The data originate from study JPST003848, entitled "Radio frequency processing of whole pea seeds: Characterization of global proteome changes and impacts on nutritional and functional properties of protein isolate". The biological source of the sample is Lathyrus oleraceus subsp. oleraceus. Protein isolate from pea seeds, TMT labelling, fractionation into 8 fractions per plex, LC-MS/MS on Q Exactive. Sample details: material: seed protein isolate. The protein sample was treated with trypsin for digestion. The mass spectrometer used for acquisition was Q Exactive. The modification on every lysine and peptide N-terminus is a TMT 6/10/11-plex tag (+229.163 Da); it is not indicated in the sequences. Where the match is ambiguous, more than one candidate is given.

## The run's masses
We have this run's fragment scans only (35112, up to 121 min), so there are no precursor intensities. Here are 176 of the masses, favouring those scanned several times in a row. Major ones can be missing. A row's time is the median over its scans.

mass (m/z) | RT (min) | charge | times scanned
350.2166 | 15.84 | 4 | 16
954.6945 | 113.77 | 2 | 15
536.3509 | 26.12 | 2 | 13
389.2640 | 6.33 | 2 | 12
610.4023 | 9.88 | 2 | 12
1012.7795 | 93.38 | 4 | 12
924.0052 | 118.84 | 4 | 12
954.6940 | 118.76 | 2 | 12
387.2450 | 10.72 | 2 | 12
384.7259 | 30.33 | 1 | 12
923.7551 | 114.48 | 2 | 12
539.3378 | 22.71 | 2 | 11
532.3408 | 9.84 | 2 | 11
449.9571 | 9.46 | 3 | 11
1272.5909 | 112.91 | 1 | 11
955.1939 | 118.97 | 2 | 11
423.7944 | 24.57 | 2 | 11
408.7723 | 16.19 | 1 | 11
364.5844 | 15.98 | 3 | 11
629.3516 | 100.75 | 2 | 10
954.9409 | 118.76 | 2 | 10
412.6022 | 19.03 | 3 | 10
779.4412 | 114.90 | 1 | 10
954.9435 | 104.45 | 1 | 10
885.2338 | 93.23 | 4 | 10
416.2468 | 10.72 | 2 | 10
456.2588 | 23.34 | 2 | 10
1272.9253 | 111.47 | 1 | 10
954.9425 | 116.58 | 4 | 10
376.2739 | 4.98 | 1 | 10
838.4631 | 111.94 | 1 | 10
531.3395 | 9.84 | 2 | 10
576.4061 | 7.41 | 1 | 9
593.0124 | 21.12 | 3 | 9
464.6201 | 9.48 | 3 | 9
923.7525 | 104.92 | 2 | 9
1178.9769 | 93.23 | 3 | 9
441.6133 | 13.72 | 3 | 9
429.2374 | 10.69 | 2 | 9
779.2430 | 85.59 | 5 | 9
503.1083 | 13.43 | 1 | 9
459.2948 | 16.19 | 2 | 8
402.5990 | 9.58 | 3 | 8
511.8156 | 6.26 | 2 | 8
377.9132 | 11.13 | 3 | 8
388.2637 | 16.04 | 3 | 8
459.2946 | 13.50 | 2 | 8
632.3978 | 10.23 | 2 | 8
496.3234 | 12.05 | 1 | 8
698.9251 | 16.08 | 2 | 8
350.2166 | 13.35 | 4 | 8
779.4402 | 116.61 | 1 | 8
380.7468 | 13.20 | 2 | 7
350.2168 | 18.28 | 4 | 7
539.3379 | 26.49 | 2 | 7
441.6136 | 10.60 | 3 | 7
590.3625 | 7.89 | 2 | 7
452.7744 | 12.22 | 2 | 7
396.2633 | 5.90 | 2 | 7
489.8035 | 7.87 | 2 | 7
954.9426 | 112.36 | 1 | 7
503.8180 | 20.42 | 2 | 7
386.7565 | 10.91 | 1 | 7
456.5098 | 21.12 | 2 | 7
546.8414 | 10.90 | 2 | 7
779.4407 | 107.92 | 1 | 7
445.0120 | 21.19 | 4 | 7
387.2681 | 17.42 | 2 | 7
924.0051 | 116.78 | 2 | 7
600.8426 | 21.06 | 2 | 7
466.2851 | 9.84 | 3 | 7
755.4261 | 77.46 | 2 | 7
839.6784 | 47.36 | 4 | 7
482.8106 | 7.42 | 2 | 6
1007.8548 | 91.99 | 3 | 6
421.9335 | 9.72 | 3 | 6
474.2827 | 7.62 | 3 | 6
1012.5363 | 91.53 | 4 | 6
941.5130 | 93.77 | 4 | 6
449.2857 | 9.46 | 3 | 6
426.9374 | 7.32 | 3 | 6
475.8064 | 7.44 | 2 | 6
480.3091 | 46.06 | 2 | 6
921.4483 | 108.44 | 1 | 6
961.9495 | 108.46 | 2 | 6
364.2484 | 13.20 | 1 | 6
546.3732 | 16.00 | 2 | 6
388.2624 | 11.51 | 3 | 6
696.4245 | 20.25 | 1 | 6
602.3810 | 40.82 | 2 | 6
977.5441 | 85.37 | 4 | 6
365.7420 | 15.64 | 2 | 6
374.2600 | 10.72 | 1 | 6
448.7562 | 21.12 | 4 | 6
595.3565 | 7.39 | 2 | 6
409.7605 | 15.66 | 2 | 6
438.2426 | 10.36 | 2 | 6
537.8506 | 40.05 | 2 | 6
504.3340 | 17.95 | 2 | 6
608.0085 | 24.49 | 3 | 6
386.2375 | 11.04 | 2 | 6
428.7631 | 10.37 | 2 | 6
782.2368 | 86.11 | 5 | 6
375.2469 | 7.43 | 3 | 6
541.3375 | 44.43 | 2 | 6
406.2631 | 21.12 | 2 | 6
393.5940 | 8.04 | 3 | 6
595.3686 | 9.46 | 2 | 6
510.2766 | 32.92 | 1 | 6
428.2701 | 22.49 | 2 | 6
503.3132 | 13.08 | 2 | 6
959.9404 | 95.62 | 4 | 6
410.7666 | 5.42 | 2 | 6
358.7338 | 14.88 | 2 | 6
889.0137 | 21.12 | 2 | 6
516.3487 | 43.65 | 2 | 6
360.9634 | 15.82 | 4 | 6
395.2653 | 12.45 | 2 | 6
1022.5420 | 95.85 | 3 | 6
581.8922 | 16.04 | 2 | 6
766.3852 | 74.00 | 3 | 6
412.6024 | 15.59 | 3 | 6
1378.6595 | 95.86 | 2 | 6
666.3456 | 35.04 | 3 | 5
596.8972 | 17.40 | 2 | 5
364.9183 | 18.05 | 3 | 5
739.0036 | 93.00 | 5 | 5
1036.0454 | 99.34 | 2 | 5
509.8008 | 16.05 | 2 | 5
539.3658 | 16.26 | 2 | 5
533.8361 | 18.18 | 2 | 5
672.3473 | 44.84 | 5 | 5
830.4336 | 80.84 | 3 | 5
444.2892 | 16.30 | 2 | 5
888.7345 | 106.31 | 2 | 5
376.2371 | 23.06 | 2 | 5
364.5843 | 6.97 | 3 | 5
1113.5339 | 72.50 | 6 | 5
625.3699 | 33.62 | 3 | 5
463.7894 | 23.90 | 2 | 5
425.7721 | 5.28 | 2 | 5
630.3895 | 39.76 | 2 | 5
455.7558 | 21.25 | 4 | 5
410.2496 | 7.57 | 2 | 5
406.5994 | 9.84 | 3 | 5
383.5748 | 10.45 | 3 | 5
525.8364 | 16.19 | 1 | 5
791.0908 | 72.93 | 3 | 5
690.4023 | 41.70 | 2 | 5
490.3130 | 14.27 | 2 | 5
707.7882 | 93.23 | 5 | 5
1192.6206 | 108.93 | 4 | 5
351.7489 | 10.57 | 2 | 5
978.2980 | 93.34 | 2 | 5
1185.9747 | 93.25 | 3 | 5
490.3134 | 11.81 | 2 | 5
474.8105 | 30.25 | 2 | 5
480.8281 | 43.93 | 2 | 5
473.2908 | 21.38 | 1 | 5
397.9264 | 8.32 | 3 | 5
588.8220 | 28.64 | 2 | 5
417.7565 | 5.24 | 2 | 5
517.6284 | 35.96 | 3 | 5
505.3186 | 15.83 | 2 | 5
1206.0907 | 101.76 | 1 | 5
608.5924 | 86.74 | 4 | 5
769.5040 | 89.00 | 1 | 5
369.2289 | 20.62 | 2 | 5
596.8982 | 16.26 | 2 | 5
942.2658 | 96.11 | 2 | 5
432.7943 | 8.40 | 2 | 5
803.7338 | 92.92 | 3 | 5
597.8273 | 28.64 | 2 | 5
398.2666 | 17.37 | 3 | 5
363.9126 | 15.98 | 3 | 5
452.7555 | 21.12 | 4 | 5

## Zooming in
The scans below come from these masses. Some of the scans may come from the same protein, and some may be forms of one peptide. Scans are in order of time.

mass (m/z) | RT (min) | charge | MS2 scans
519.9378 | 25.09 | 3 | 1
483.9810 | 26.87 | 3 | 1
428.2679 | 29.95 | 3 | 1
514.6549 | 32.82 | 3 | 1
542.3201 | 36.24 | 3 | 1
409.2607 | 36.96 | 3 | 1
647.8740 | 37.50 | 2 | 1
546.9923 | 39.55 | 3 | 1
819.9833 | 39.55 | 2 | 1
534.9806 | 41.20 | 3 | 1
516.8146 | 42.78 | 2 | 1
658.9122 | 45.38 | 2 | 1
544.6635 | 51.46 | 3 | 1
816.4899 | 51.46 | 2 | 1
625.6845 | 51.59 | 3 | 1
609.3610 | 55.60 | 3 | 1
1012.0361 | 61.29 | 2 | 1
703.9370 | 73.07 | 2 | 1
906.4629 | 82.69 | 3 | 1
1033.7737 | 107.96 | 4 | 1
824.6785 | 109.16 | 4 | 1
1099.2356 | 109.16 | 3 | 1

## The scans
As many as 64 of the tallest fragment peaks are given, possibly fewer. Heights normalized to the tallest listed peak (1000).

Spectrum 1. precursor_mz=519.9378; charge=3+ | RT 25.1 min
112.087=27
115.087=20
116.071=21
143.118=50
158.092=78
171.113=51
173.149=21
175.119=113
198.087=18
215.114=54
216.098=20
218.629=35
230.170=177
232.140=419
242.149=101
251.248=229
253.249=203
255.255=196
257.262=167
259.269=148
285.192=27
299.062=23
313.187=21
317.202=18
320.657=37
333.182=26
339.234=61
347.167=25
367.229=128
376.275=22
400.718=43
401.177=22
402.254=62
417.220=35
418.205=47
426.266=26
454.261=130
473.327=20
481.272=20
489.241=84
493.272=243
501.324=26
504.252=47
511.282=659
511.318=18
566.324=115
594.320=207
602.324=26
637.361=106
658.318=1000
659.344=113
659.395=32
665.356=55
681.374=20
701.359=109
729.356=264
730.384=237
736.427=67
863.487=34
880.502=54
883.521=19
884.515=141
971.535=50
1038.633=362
Proposed sequence: HSGM(ox)AVAGLAADGR
Match probability: 99%
Also possible: none in contention
Source protein: Proteasome subunit alpha type (KIW84_012258, A0A9D5BHA0)
Assigned peaks:
- y1, 175.119
- y2, 232.140
- y3, 347.167
- y4, 418.205
- y5, 489.241
- y6, 602.324
- y7, 659.344
- y8, 730.384
- b1, 367.229
- b2, 454.261
- b3, 511.282
- b4, 658.318
- b5, 729.356
- y1-NH3, 158.092
- y2-NH3, 215.114
- y4-NH3, 401.177
- b2-H2O++, 218.629
- b3-H2O, 493.272
- b4-CH4SO, 594.320
- b4-H2O++, 320.657
- b5-CH4SO, 665.356
- a1, 339.234
- a2, 426.266
- a5, 701.359
- int AV-CO, 143.118
- int AV, 171.113
- int AVA, 242.149
- int AGLA, 313.187
- Imm-R-NH3, 112.087
- intact tag, 230.170

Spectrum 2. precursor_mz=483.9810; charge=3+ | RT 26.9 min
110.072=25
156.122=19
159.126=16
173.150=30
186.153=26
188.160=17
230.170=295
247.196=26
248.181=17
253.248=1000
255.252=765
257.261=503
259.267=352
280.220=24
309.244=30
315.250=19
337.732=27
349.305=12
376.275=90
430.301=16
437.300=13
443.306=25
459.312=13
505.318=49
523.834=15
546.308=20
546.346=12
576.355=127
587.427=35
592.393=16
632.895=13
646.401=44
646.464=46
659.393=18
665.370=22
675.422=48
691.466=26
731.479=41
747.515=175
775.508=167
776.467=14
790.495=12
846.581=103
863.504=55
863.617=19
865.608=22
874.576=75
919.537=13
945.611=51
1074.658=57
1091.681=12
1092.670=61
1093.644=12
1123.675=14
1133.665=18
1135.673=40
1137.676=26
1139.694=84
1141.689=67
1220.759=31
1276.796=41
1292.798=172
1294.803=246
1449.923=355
Proposed sequence: KSTVAEK
Match probability: 99%
Also possible: none in contention
Source protein: Histone H2B (KIW84_076102, A0A9D4VVF3)
Assigned peaks:
- y1, 376.275
- y2, 505.318
- y3, 576.355
- y4, 675.422
- y5, 776.467
- y6, 863.504
- b1, 587.427
- b2++, 337.732
- b3, 775.508
- b4, 874.576
- b5, 945.611
- b6, 1074.658
- a2, 646.464
- a3, 747.515
- a4, 846.581
- p, 1449.923
- intact tag, 230.170

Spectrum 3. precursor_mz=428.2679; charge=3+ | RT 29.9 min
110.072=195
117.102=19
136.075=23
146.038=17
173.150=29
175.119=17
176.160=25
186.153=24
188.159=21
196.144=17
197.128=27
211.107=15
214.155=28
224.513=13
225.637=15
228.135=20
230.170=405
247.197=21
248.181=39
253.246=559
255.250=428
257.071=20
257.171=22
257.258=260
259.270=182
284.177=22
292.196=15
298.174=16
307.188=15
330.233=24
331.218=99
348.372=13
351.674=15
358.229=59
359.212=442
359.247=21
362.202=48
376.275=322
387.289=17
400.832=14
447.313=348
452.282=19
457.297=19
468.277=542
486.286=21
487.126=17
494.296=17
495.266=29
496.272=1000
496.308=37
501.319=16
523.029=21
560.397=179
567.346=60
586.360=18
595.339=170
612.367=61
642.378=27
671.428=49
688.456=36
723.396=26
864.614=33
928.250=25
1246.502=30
Proposed sequence: EHVQLAK
Match probability: 99%
Also possible: none in contention
Source protein: Tr-type G domain-containing protein (KIW84_070137, A0A9D4ZTZ6)
Assigned peaks:
- y1, 376.275
- y2, 447.313
- y3, 560.397
- y4, 688.456
- b1, 359.212
- b2, 496.272
- b3, 595.339
- b3++, 298.174
- b4, 723.396
- b4++, 362.202
- y1-NH3, 359.247
- y4-NH3, 671.428
- a1, 331.218
- a2, 468.277
- a3, 567.346
- int VQ, 228.135
- Imm-H, 110.072
- intact tag, 230.170

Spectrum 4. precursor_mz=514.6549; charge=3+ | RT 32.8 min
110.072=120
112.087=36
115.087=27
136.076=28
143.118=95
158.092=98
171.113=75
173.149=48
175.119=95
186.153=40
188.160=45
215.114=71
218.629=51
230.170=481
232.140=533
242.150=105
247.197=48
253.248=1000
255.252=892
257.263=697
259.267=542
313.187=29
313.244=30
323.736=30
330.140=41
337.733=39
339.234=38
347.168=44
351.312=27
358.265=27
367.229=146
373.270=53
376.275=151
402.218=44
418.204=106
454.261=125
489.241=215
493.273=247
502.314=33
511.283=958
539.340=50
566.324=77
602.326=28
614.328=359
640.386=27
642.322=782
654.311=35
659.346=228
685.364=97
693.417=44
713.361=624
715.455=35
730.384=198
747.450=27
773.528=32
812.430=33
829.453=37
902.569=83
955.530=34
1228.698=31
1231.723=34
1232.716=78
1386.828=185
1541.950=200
Proposed sequence: KSVETYK
Match probability: 90%
Also possible: none in contention
Source protein: Histone H2B (KIW84_076102, A0A9D4VVF3)
Assigned peaks:
- y1, 376.275
- y2, 539.340
- y3, 640.386
- y6, 955.530
- b2++, 337.733
- b3, 773.528
- b4, 902.569
- b5++, 502.314
- y1-H2O, 358.265
- p, 1541.950
- Imm-Y, 136.076
- intact tag, 230.170
Probable second peptide in the scan: HSGMAVAGLAADGR [z=3] - y1 175.119, y2 232.140, y3 347.168, y4 418.204, b2 454.261, y5 489.241, b3 511.283, y6 602.326, b4 642.322, y7 659.346, b5 713.361, y8 730.384, b6 812.430, y9 829.453

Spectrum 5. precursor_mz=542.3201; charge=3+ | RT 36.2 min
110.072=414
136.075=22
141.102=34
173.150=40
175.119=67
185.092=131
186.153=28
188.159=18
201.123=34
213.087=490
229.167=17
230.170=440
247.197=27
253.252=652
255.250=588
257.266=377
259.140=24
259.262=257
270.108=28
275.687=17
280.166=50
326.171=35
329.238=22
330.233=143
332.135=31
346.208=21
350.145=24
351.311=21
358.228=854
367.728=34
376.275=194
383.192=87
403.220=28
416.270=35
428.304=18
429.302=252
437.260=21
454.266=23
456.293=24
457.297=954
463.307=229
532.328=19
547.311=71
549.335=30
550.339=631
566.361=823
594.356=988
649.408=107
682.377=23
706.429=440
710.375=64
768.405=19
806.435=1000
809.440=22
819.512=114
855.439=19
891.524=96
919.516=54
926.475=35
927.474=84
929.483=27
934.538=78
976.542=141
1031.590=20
Proposed sequence: QVHPDIGVSSK
Match probability: 99%
Also possible: none in contention
Source protein: a variant or close relative of Histone H2B (KIW84_076102, A0A9D4VVF3)
Assigned peaks:
- y1, 376.275
- y2, 463.307
- y3, 550.339
- y4, 649.408
- y5, 706.429
- y6, 819.512
- y7, 934.538
- y8, 1031.590
- b1, 358.228
- b2, 457.297
- b3, 594.356
- b4++, 346.208
- b5, 806.435
- b6, 919.516
- b7, 976.542
- y3-H2O, 532.328
- a1, 330.233
- a2, 429.302
- a3, 566.361
- a6, 891.524
- int PD-CO, 185.092
- int PD, 213.087
- int PDI, 326.171
- int HPD, 350.145
- int PDIG, 383.192
- Imm-H, 110.072
- intact tag, 230.170

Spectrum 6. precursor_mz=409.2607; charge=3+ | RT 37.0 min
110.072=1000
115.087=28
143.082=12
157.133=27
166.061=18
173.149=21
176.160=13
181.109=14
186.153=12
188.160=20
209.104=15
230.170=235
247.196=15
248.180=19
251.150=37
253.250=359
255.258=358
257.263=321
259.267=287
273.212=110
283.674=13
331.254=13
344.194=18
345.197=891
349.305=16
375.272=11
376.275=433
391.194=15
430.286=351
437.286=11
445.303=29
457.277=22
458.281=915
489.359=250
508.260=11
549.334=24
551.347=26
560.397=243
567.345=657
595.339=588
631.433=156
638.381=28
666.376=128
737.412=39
Proposed sequence: DLHAALK
Match probability: 99%
Also possible: none in contention
Source protein: Beta-galactosidase (KIW84_071897, A0A9D4VLY0)
Assigned peaks:
- y1, 376.275
- y2, 489.359
- y3, 560.397
- y4, 631.433
- b1, 345.197
- b2, 458.281
- b3, 595.339
- b4, 666.376
- b5, 737.412
- a2, 430.286
- a3, 567.345
- a4, 638.381
- int AA-CO, 115.087
- int AA, 143.082
- int HA-CO, 181.109
- int HA, 209.104
- int LH, 251.150
- Imm-H, 110.072
- intact tag, 230.170

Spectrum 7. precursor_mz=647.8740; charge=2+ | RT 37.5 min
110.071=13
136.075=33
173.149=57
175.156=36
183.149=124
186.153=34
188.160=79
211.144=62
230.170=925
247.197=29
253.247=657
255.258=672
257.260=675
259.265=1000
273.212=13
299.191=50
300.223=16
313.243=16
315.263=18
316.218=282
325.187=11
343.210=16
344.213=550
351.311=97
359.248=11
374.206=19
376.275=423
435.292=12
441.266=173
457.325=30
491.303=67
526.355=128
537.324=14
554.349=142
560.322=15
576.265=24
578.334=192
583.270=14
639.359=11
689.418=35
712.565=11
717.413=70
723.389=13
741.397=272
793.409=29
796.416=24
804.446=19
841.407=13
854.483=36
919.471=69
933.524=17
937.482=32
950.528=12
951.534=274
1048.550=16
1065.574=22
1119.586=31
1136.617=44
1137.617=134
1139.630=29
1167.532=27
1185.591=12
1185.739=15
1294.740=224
Proposed sequence: not identified

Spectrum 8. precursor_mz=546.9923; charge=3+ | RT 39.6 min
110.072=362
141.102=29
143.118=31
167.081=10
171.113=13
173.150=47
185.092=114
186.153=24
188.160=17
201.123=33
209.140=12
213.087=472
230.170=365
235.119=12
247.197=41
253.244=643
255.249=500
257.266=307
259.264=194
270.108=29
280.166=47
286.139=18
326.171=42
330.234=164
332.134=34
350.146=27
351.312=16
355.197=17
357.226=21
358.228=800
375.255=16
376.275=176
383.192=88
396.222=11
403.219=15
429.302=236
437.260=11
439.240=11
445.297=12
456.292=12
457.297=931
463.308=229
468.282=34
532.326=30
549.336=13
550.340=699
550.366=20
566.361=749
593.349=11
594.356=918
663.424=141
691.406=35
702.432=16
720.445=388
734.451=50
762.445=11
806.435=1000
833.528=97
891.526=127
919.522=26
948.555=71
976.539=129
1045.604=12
Proposed sequence: QVHPDIGISSK
Match probability: 99%
Also possible: none in contention
Source protein: Histone H2B (KIW84_076102, A0A9D4VVF3)
Assigned peaks:
- y1, 376.275
- y2, 463.308
- y3, 550.340
- y4, 663.424
- y5, 720.445
- y6, 833.528
- y7, 948.555
- y8, 1045.604
- b1, 358.228
- b2, 457.297
- b3, 594.356
- b4, 691.406
- b5, 806.435
- b6, 919.522
- b7, 976.539
- y2-H2O, 445.297
- y3-H2O, 532.326
- y5-H2O, 702.432
- a1, 330.234
- a2, 429.302
- a3, 566.361
- a6, 891.526
- int IG-CO, 143.118
- int IG, 171.113
- int PD-CO, 185.092
- int IS, 201.123
- int PD, 213.087
- int HP, 235.119
- int DIG, 286.139
- int PDI, 326.171
- int HPD, 350.146
- int PDIG, 383.192
- Imm-H, 110.072
- intact tag, 230.170

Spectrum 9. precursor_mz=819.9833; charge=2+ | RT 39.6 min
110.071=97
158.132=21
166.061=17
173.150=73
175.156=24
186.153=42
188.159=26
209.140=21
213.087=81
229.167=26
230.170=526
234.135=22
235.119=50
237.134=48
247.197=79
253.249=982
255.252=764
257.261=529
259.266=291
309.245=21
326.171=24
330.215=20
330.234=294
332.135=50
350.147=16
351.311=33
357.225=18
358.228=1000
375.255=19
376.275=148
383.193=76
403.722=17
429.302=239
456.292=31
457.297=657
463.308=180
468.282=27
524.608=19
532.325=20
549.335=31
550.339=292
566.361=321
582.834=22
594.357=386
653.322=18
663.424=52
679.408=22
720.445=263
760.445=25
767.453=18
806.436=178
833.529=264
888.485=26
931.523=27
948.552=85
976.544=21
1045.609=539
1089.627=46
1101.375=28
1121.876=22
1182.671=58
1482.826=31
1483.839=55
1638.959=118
Same neutral mass as scan 8, at another charge and at about the same time. Recurring here: scan 8's y1, y2, y3, y4, y5, y6, y7 and y8.
Proposed sequence: QVHPDIGISSK
Match probability: 99%
Also possible: none in contention
Source protein: Histone H2B (KIW84_076102, A0A9D4VVF3)
Assigned peaks:
- y1, 376.275
- y2, 463.308
- y3, 550.339
- y4, 663.424
- y5, 720.445
- y6, 833.529
- y7, 948.552
- y8, 1045.609
- y9, 1182.671
- b1, 358.228
- b2, 457.297
- b3, 594.357
- b5, 806.436
- b5++, 403.722
- b7, 976.544
- b8, 1089.627
- y3-H2O, 532.325
- y7-NH3, 931.523
- y9-H2O++, 582.834
- a1, 330.234
- a2, 429.302
- a3, 566.361
- p, 1638.959
- int VH-CO, 209.140
- int PD, 213.087
- int HP, 235.119
- int VH, 237.134
- int PDI, 326.171
- int HPD, 350.147
- int PDIG, 383.193
- Imm-H, 110.071
- intact tag, 230.170

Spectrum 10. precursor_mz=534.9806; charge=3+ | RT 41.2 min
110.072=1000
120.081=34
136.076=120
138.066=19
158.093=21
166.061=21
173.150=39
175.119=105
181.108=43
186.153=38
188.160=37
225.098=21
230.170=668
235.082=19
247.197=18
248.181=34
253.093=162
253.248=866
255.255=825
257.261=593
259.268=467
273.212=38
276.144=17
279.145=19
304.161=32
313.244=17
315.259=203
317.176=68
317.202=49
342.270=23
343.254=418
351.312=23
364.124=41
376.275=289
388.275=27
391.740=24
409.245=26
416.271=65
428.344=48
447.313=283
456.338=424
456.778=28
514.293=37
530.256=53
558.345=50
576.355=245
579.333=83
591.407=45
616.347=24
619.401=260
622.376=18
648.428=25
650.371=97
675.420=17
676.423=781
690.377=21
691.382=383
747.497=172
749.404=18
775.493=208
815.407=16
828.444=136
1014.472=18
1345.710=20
Proposed sequence: IIYGVHDEAK
Match probability: 99%
Also possible: none in contention
Source protein: Proteasome subunit alpha type (KIW84_012258, A0A9D5BHA0)
Assigned peaks:
- y1, 376.275
- y2, 447.313
- y3, 576.355
- y4, 691.382
- y5, 828.444
- b1, 343.254
- b2, 456.338
- b3, 619.401
- b4, 676.423
- b5, 775.493
- b6++, 456.778
- b7++, 514.293
- y3-H2O, 558.345
- a1, 315.259
- a2, 428.344
- a3, 591.407
- a4, 648.428
- a5, 747.497
- int HD-CO, 225.098
- int HD, 253.093
- Imm-H, 110.072
- Imm-Y, 136.076
- intact tag, 230.170

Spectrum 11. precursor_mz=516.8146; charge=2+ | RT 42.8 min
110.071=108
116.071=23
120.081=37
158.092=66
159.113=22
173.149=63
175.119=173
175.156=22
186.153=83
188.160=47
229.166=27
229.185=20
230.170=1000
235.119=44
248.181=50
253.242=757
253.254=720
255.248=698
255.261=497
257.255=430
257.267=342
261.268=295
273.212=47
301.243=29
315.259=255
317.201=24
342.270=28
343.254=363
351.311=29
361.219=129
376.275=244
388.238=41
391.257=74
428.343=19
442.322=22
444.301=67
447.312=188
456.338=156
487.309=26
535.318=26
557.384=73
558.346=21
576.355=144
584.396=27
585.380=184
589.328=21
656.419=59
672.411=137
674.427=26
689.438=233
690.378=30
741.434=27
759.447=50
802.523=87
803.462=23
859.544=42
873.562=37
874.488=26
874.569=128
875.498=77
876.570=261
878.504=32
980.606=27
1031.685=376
Proposed sequence: LTIDSVR
Match probability: 90%
Also possible: none in contention
Source protein: Beta-galactosidase (KIW84_071897, A0A9D4VLY0)
Assigned peaks:
- y1, 175.119
- y3, 361.219
- y5, 589.328
- y6, 690.378
- b1, 343.254
- b2, 444.301
- b3, 557.384
- b4, 672.411
- b5, 759.447
- y1-NH3, 158.092
- b5-H2O, 741.434
- a1, 315.259
- intact tag, 230.170

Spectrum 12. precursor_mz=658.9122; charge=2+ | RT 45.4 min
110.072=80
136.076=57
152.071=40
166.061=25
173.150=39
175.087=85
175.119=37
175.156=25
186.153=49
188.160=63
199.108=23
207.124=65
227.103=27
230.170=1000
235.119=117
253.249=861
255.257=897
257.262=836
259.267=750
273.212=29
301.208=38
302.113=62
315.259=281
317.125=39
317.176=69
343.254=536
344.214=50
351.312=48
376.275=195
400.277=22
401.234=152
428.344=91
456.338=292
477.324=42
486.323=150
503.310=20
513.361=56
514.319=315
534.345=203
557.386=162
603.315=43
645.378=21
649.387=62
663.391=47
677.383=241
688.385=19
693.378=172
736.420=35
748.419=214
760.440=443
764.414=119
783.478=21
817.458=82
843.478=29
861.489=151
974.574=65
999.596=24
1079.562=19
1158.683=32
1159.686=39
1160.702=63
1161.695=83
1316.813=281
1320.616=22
Proposed sequence: LITPEGTK
Match probability: 99%
Also possible: none in contention
Source protein: Ferredoxin-2 (Q7M258)
Assigned peaks:
- y1, 376.275
- y2, 477.324
- y3, 534.345
- y4, 663.391
- y5, 760.440
- y6, 861.489
- y7, 974.574
- b1, 343.254
- b2, 456.338
- b3, 557.386
- b5, 783.478
- y4-H2O, 645.378
- y6-H2O, 843.478
- a1, 315.259
- a2, 428.344
- p, 1316.813
- intact tag, 230.170

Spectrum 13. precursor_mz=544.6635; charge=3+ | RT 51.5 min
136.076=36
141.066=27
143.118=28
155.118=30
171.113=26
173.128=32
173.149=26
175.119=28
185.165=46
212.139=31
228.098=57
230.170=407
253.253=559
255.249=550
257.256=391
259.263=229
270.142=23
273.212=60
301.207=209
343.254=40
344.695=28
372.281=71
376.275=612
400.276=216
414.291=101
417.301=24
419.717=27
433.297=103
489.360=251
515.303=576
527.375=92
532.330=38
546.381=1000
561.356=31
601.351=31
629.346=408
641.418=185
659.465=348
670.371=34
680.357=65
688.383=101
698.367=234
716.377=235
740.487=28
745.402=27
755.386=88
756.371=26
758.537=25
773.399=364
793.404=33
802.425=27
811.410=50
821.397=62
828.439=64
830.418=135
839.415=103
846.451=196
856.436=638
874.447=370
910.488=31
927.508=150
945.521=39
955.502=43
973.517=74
Proposed sequence: AVDNSGTVIGIK
Match probability: 99%
Also possible: none in contention
Source protein: Proteasome subunit alpha type (KIW84_012258, A0A9D5BHA0)
Assigned peaks:
- y1, 376.275
- y2, 489.360
- y3, 546.381
- y4, 659.465
- y5, 758.537
- b1, 301.207
- b2, 400.276
- b3, 515.303
- b4, 629.346
- b5, 716.377
- b6, 773.399
- b7, 874.447
- b8, 973.517
- b5-H2O, 698.367
- b6-H2O, 755.386
- b6-NH3, 756.371
- b7-H2O, 856.436
- b8-H2O, 955.502
- a1, 273.212
- a2, 372.281
- a4, 601.351
- a5, 688.383
- a6, 745.402
- a7, 846.451
- a8, 945.521
- int IG-CO, 143.118
- int IG, 171.113
- intact tag, 230.170

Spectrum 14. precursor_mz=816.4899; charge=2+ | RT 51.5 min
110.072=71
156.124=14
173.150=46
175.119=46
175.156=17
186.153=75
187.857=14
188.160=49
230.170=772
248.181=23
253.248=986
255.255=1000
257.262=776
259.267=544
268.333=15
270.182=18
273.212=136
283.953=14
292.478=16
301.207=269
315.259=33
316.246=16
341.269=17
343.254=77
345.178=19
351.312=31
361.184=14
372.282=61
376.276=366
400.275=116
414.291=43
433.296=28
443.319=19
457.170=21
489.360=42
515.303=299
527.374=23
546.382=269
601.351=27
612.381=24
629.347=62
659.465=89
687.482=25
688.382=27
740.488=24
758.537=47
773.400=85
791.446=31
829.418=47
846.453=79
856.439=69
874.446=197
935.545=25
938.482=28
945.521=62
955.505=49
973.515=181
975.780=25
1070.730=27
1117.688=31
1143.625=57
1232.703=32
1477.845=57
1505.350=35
The same neutral mass as scan 13, at another charge and at about the same time. Recurring here: that scan's b6, b7, b8, y1, y2, y3, y4 and y5.
Proposed sequence: AVDNSGTVIGIK
Match probability: 99%
Also possible: none in contention
Source protein: Proteasome subunit alpha type (KIW84_012258, A0A9D5BHA0)
Assigned peaks:
- y1, 376.276
- y2, 489.360
- y3, 546.382
- y4, 659.465
- y5, 758.537
- y9, 1117.688
- y10, 1232.703
- b1, 301.207
- b2, 400.275
- b3, 515.303
- b4, 629.347
- b6, 773.400
- b7, 874.446
- b8, 973.515
- b10, 1143.625
- b7-H2O, 856.439
- b8-H2O, 955.505
- a1, 273.212
- a2, 372.282
- a4, 601.351
- a7, 846.453
- a8, 945.521
- int VIG, 270.182
- int SGTV, 345.178
- intact tag, 230.170

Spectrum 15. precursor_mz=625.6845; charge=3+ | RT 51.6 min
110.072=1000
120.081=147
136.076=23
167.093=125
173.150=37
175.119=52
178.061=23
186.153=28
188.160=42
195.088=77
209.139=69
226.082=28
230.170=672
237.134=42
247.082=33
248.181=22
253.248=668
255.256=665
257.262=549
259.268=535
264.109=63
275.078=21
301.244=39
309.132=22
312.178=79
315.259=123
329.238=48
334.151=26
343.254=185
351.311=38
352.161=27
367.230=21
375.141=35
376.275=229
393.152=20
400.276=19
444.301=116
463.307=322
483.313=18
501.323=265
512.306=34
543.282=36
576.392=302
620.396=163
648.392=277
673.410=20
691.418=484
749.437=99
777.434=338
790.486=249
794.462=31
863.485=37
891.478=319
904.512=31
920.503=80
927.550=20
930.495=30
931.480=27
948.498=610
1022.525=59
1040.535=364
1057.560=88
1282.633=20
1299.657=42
Proposed sequence: ITGFENGHVDLSK
Match probability: 99%
Also possible: none in contention
Source protein: Beta-galactosidase (KIW84_071897, A0A9D4VLY0)
Assigned peaks:
- y1, 376.275
- y2, 463.307
- y3, 576.392
- y4, 691.418
- y5, 790.486
- y6, 927.550
- b1, 343.254
- b2, 444.301
- b3, 501.323
- b4, 648.392
- b5, 777.434
- b6, 891.478
- b7, 948.498
- b8++, 543.282
- b10, 1299.657
- y4-H2O, 673.410
- b3-H2O, 483.313
- b7-H2O, 930.495
- b7-NH3, 931.480
- b10-NH3, 1282.633
- a1, 315.259
- a4, 620.396
- a5, 749.437
- a6, 863.485
- a7, 920.503
- int GH-CO, 167.093
- int GH, 195.088
- int HV-CO, 209.139
- int HV, 237.134
- int NGH, 309.132
- int HVD, 352.161
- Imm-H, 110.072
- Imm-F, 120.081
- intact tag, 230.170

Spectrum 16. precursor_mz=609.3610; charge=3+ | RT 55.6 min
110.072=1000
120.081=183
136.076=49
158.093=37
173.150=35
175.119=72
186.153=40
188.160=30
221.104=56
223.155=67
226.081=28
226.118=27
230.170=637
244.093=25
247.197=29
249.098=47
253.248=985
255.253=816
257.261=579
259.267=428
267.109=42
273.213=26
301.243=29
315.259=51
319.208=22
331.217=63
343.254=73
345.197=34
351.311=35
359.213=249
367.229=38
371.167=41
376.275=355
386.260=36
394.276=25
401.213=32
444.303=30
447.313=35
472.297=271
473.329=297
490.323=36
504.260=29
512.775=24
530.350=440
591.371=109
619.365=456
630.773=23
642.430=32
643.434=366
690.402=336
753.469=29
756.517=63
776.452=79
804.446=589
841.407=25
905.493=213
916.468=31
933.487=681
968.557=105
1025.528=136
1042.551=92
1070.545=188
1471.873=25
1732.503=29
Proposed sequence: ELFANEHILGPK
Match probability: 99%
Also possible: none in contention
Source protein: a variant or close relative of Coatomer subunit delta (KIW84_066192, A0A9D4WGA5)
Assigned peaks:
- y1, 376.275
- y2, 473.329
- y3, 530.350
- y4, 643.434
- y5, 756.517
- b1, 359.213
- b2, 472.297
- b3, 619.365
- b4, 690.402
- b5, 804.446
- b6, 933.487
- b7, 1070.545
- b6-NH3, 916.468
- a1, 331.217
- a2, 444.303
- a3, 591.371
- a5, 776.452
- a6, 905.493
- a7, 1042.551
- int NE-H2O, 226.081
- int NE, 244.093
- int EH-H2O, 249.098
- int EH, 267.109
- Imm-H, 110.072
- Imm-F, 120.081
- intact tag, 230.170

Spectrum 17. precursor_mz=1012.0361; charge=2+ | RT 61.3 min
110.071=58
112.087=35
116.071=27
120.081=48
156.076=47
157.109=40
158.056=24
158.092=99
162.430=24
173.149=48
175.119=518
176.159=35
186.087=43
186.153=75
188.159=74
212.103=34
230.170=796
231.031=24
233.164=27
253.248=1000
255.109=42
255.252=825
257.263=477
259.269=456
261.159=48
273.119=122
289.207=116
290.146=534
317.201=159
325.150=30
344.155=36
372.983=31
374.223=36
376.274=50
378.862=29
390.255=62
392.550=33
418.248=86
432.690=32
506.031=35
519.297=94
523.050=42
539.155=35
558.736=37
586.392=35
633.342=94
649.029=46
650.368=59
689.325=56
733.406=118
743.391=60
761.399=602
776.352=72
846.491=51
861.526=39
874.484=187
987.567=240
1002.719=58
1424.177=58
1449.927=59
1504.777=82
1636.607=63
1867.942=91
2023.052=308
Proposed sequence: STTGGQILFLSGQVDDR
Match probability: 99%
Also possible: none in contention
Source protein: Tr-type G domain-containing protein (KIW84_070137, A0A9D4ZTZ6)
Assigned peaks:
- y1, 175.119
- y2, 290.146
- y6, 689.325
- y7, 776.352
- y14, 1504.777
- b1, 317.201
- b2, 418.248
- b3, 519.297
- b5, 633.342
- b6, 761.399
- b7, 874.484
- b8, 987.567
- y1-H2O, 157.109
- y1-NH3, 158.092
- y2-NH3, 273.119
- b6-H2O, 743.391
- a1, 289.207
- a2, 390.255
- a6, 733.406
- a7, 846.491
- int TGGQ, 344.155
- Imm-R-NH3, 112.087
- Imm-F, 120.081
- intact tag, 230.170

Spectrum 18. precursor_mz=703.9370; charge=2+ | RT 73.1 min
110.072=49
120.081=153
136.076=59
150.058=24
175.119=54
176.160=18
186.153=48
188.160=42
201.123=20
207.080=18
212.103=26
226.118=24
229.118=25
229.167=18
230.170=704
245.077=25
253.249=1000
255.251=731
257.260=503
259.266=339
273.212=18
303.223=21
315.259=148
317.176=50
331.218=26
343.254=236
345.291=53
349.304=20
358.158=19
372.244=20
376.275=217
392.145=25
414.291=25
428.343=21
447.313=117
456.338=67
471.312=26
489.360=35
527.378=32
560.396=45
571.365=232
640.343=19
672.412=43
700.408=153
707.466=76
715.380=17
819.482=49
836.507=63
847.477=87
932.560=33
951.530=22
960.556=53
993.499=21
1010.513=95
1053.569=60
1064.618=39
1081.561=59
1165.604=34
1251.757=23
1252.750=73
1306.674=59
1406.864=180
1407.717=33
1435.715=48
Proposed sequence: LIDEFLAK
Match probability: 99%
Also possible: none in contention
Source protein: Trafficking protein particle complex subunit (KIW84_073584, A0A9D4ZWW4)
Assigned peaks:
- y1, 376.275
- y2, 447.313
- y3, 560.396
- y4, 707.466
- y5, 836.507
- y6, 951.530
- y7, 1064.618
- b1, 343.254
- b2, 456.338
- b3, 571.365
- b4, 700.408
- b5, 847.477
- b6, 960.556
- y5-NH3, 819.482
- a1, 315.259
- a2, 428.343
- a4, 672.412
- a6, 932.560
- p, 1406.864
- int IDE, 358.158
- int DEF, 392.145
- Imm-F, 120.081
- intact tag, 230.170

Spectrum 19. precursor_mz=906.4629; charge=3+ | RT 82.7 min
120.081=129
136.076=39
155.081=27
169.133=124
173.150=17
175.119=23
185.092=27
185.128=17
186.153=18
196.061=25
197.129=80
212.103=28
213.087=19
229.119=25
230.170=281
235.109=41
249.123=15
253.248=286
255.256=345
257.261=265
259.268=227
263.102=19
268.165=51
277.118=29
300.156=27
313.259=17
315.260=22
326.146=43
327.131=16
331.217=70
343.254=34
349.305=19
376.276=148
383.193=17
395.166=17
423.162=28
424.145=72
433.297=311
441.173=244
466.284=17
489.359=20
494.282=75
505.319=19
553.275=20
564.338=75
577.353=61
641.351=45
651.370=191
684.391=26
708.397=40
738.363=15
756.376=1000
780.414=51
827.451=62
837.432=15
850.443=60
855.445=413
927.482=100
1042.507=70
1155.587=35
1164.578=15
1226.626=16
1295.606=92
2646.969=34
Proposed sequence: TYFDVPGGNDPVALDFESMGK
Match probability: 90%
Also possible: none in contention
Source protein: Beta-galactosidase (KIW84_071897, A0A9D4VLY0)
Assigned peaks:
- y1, 376.276
- y2, 433.297
- y3, 564.338
- y4, 651.370
- y5, 780.414
- y6, 927.482
- y7, 1042.507
- y8, 1155.587
- y9, 1226.626
- b1, 331.217
- b2, 494.282
- b3, 641.351
- b4, 756.376
- b5, 855.445
- b10, 1295.606
- b4-H2O, 738.363
- b5-H2O, 837.432
- a2, 466.284
- a5, 827.451
- int PG, 155.081
- int VP-CO, 169.133
- int DP-CO, 185.092
- int AL, 185.128
- int VP, 197.129
- int PGG, 212.103
- int DP, 213.087
- int LD, 229.119
- int FD-CO, 235.109
- int FE-CO, 249.123
- int FD, 263.102
- int PVA, 268.165
- int FE, 277.118
- int ALD, 300.156
- int PGGN, 326.146
- int NDP, 327.131
- int DPVA, 383.193
- int PGGND, 441.173
- Imm-F, 120.081
- Imm-Y, 136.076
- intact tag, 230.170

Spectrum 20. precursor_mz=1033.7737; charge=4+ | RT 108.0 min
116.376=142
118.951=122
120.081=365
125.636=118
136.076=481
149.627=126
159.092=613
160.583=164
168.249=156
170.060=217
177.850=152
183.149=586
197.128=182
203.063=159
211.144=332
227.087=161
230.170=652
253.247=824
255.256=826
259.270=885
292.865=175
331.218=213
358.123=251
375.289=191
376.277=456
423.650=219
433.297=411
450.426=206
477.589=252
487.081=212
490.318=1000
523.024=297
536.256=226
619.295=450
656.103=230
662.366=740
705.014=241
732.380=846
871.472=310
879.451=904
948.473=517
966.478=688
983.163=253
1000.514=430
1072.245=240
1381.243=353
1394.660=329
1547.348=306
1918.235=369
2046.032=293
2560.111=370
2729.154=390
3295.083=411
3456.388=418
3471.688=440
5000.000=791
Proposed sequence: EEMLFSWQGGPIILLQIENEYGNIESSYGN(deam)GGK
Match probability: 90%
Also possible: none in contention
Source protein: Beta-galactosidase (KIW84_071897, A0A9D4VLY0)
Assigned peaks:
- y1, 376.277
- y2, 433.297
- y3, 490.318
- y5, 662.366
- b3, 619.295
- b4, 732.380
- b5, 879.451
- b6, 966.478
- b10, 1394.660
- b6-H2O, 948.473
- a1, 331.218
- Imm-F, 120.081
- Imm-Y, 136.076
- Imm-W, 159.092
- intact tag, 230.170

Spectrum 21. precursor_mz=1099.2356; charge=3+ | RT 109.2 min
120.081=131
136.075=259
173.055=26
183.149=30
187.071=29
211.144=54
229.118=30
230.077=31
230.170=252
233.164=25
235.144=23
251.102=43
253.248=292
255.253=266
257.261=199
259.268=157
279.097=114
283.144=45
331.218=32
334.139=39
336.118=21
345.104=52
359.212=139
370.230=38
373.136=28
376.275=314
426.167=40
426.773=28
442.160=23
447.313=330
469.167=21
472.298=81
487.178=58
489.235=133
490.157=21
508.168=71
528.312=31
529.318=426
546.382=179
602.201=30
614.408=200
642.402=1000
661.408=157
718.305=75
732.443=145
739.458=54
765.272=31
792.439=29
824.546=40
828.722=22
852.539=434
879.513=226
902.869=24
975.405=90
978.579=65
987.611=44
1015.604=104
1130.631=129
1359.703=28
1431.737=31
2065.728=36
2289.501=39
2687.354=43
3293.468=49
Proposed sequence: ELGLPLYDGGDAADLFYDYVFADVAK
Match probability: 99%
Also possible: none in contention
Source protein: EF-hand domain-containing protein (KIW84_030333, A0A9D4XMS7)
Assigned peaks:
- y1, 376.275
- y2, 447.313
- y3, 546.382
- y4, 661.408
- y5, 732.443
- y6, 879.513
- y7, 978.579
- b1, 359.212
- b2, 472.298
- b3, 529.318
- b4, 642.402
- b5, 739.458
- b6, 852.539
- b7, 1015.604
- b8, 1130.631
- b11, 1359.703
- a1, 331.218
- a4, 614.408
- a6, 824.546
- a7, 987.611
- int DG, 173.055
- int LP-CO, 183.149
- int DA, 187.071
- int LP, 211.144
- int DL, 229.118
- int DGG, 230.077
- int YD-CO, 251.102
- int YD, 279.097
- int FAD, 334.139
- int YDG, 336.118
- int DGGD, 345.104
- int DAAD, 373.136
- int FYD, 426.167
- int YDY, 442.160
- int PLYD, 489.235
- Imm-F, 120.081
- Imm-Y, 136.075
- intact tag, 230.170

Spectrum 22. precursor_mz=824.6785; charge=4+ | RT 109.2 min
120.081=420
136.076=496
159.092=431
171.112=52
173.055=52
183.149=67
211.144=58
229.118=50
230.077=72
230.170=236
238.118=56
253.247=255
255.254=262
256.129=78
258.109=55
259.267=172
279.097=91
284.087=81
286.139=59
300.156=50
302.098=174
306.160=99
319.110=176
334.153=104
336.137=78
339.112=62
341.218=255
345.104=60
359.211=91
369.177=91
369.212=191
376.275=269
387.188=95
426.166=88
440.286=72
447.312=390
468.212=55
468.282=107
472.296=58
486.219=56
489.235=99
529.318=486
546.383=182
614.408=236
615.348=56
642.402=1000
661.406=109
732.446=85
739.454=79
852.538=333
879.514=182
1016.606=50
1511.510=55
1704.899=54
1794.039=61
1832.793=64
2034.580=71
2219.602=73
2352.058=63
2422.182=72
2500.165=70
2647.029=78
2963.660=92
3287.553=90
Same neutral mass as scan 21, in a different charge state and at about the same time. Recurring here: that scan's b5, b6, y1, y2, y3, y4, y5 and y6.
Proposed sequence: ELGLPLYDGGDAADLFYDYVFADVAK
Match probability: 90%
Also possible: none in contention
Source protein: EF-hand domain-containing protein (KIW84_030333, A0A9D4XMS7)
Assigned peaks:
- y1, 376.275
- y2, 447.312
- y3, 546.383
- y4, 661.406
- y5, 732.446
- y6, 879.514
- b1, 359.211
- b2, 472.296
- b3, 529.318
- b4, 642.402
- b5, 739.454
- b6, 852.538
- a4, 614.408
- int LG, 171.112
- int DG, 173.055
- int LP-CO, 183.149
- int LP, 211.144
- int DL, 229.118
- int DGG, 230.077
- int DAA, 258.109
- int YD, 279.097
- int ADV, 286.139
- int ADL, 300.156
- int DGGD, 345.104
- int FYD, 426.166
- int PLYD, 489.235
- Imm-F, 120.081
- Imm-Y, 136.076
- intact tag, 230.170

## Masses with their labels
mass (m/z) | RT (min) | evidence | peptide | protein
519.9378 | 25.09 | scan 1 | HSGM(ox)AVAGLAADGR | Proteasome subunit alpha type (A0A9D5BHA0)
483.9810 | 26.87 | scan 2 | KSTVAEK | Histone H2B (A0A9D4VVF3)
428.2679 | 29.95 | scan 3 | EHVQLAK | Tr-type G domain-containing protein (A0A9D4ZTZ6)
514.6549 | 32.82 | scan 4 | KSVETYK | Histone H2B (A0A9D4VVF3)
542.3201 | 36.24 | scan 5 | QVHPDIGVSSK | a variant or close relative of Histone H2B (A0A9D4VVF3)
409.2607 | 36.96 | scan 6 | DLHAALK | Beta-galactosidase (A0A9D4VLY0)
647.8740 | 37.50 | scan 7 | not assigned | -
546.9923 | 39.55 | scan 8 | QVHPDIGISSK | Histone H2B (A0A9D4VVF3)
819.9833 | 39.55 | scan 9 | QVHPDIGISSK | Histone H2B (A0A9D4VVF3)
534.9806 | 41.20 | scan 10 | IIYGVHDEAK | Proteasome subunit alpha type (A0A9D5BHA0)
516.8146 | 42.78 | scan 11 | LTIDSVR | Beta-galactosidase (A0A9D4VLY0)
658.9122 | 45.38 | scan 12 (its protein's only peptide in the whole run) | LITPEGTK | Ferredoxin-2 (Q7M258) (rests on one peptide)
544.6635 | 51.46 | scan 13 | AVDNSGTVIGIK | Proteasome subunit alpha type (A0A9D5BHA0)
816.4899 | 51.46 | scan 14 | AVDNSGTVIGIK | Proteasome subunit alpha type (A0A9D5BHA0)
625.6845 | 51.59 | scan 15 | ITGFENGHVDLSK | Beta-galactosidase (A0A9D4VLY0)
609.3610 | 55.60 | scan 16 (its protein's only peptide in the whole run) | ELFANEHILGPK | a variant or close relative of Coatomer subunit delta (A0A9D4WGA5) (rests on one peptide)
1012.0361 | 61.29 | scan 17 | STTGGQILFLSGQVDDR | Tr-type G domain-containing protein (A0A9D4ZTZ6)
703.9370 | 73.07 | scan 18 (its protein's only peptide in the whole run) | LIDEFLAK | Trafficking protein particle complex subunit (A0A9D4ZWW4) (rests on one peptide)
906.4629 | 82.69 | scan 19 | TYFDVPGGNDPVALDFESMGK | Beta-galactosidase (A0A9D4VLY0)
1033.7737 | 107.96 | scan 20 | EEMLFSWQGGPIILLQIENEYGNIESSYGN(deam)GGK | Beta-galactosidase (A0A9D4VLY0)
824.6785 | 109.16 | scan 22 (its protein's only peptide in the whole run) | ELGLPLYDGGDAADLFYDYVFADVAK | EF-hand domain-containing protein (A0A9D4XMS7) (rests on one peptide)
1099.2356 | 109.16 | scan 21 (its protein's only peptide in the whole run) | ELGLPLYDGGDAADLFYDYVFADVAK | EF-hand domain-containing protein (A0A9D4XMS7) (rests on one peptide)

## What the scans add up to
- Scans 1, 10, 13 and 14: 3 peptides of Proteasome subunit alpha type (KIW84_012258, A0A9D5BHA0). These scans cover residues 53-64, 96-109 and 219-228 of its 272 residues.
- Scans 2, 4, 5, 8 and 9: 4 peptides of Histone H2B (KIW84_076102, A0A9D4VVF3) or of its close relatives.
- Scans 3 and 17: 2 peptides of Tr-type G domain-containing protein (KIW84_070137, A0A9D4ZTZ6). These scans cover residues 104-120 and 218-224 of its 514 residues.
- Scans 6, 11, 15, 19 and 20: 5 peptides of Beta-galactosidase (KIW84_071897, A0A9D4VLY0). These scans cover residues 172-204, 342-348, 537-543, 607-619 and 662-682 of its 893 residues.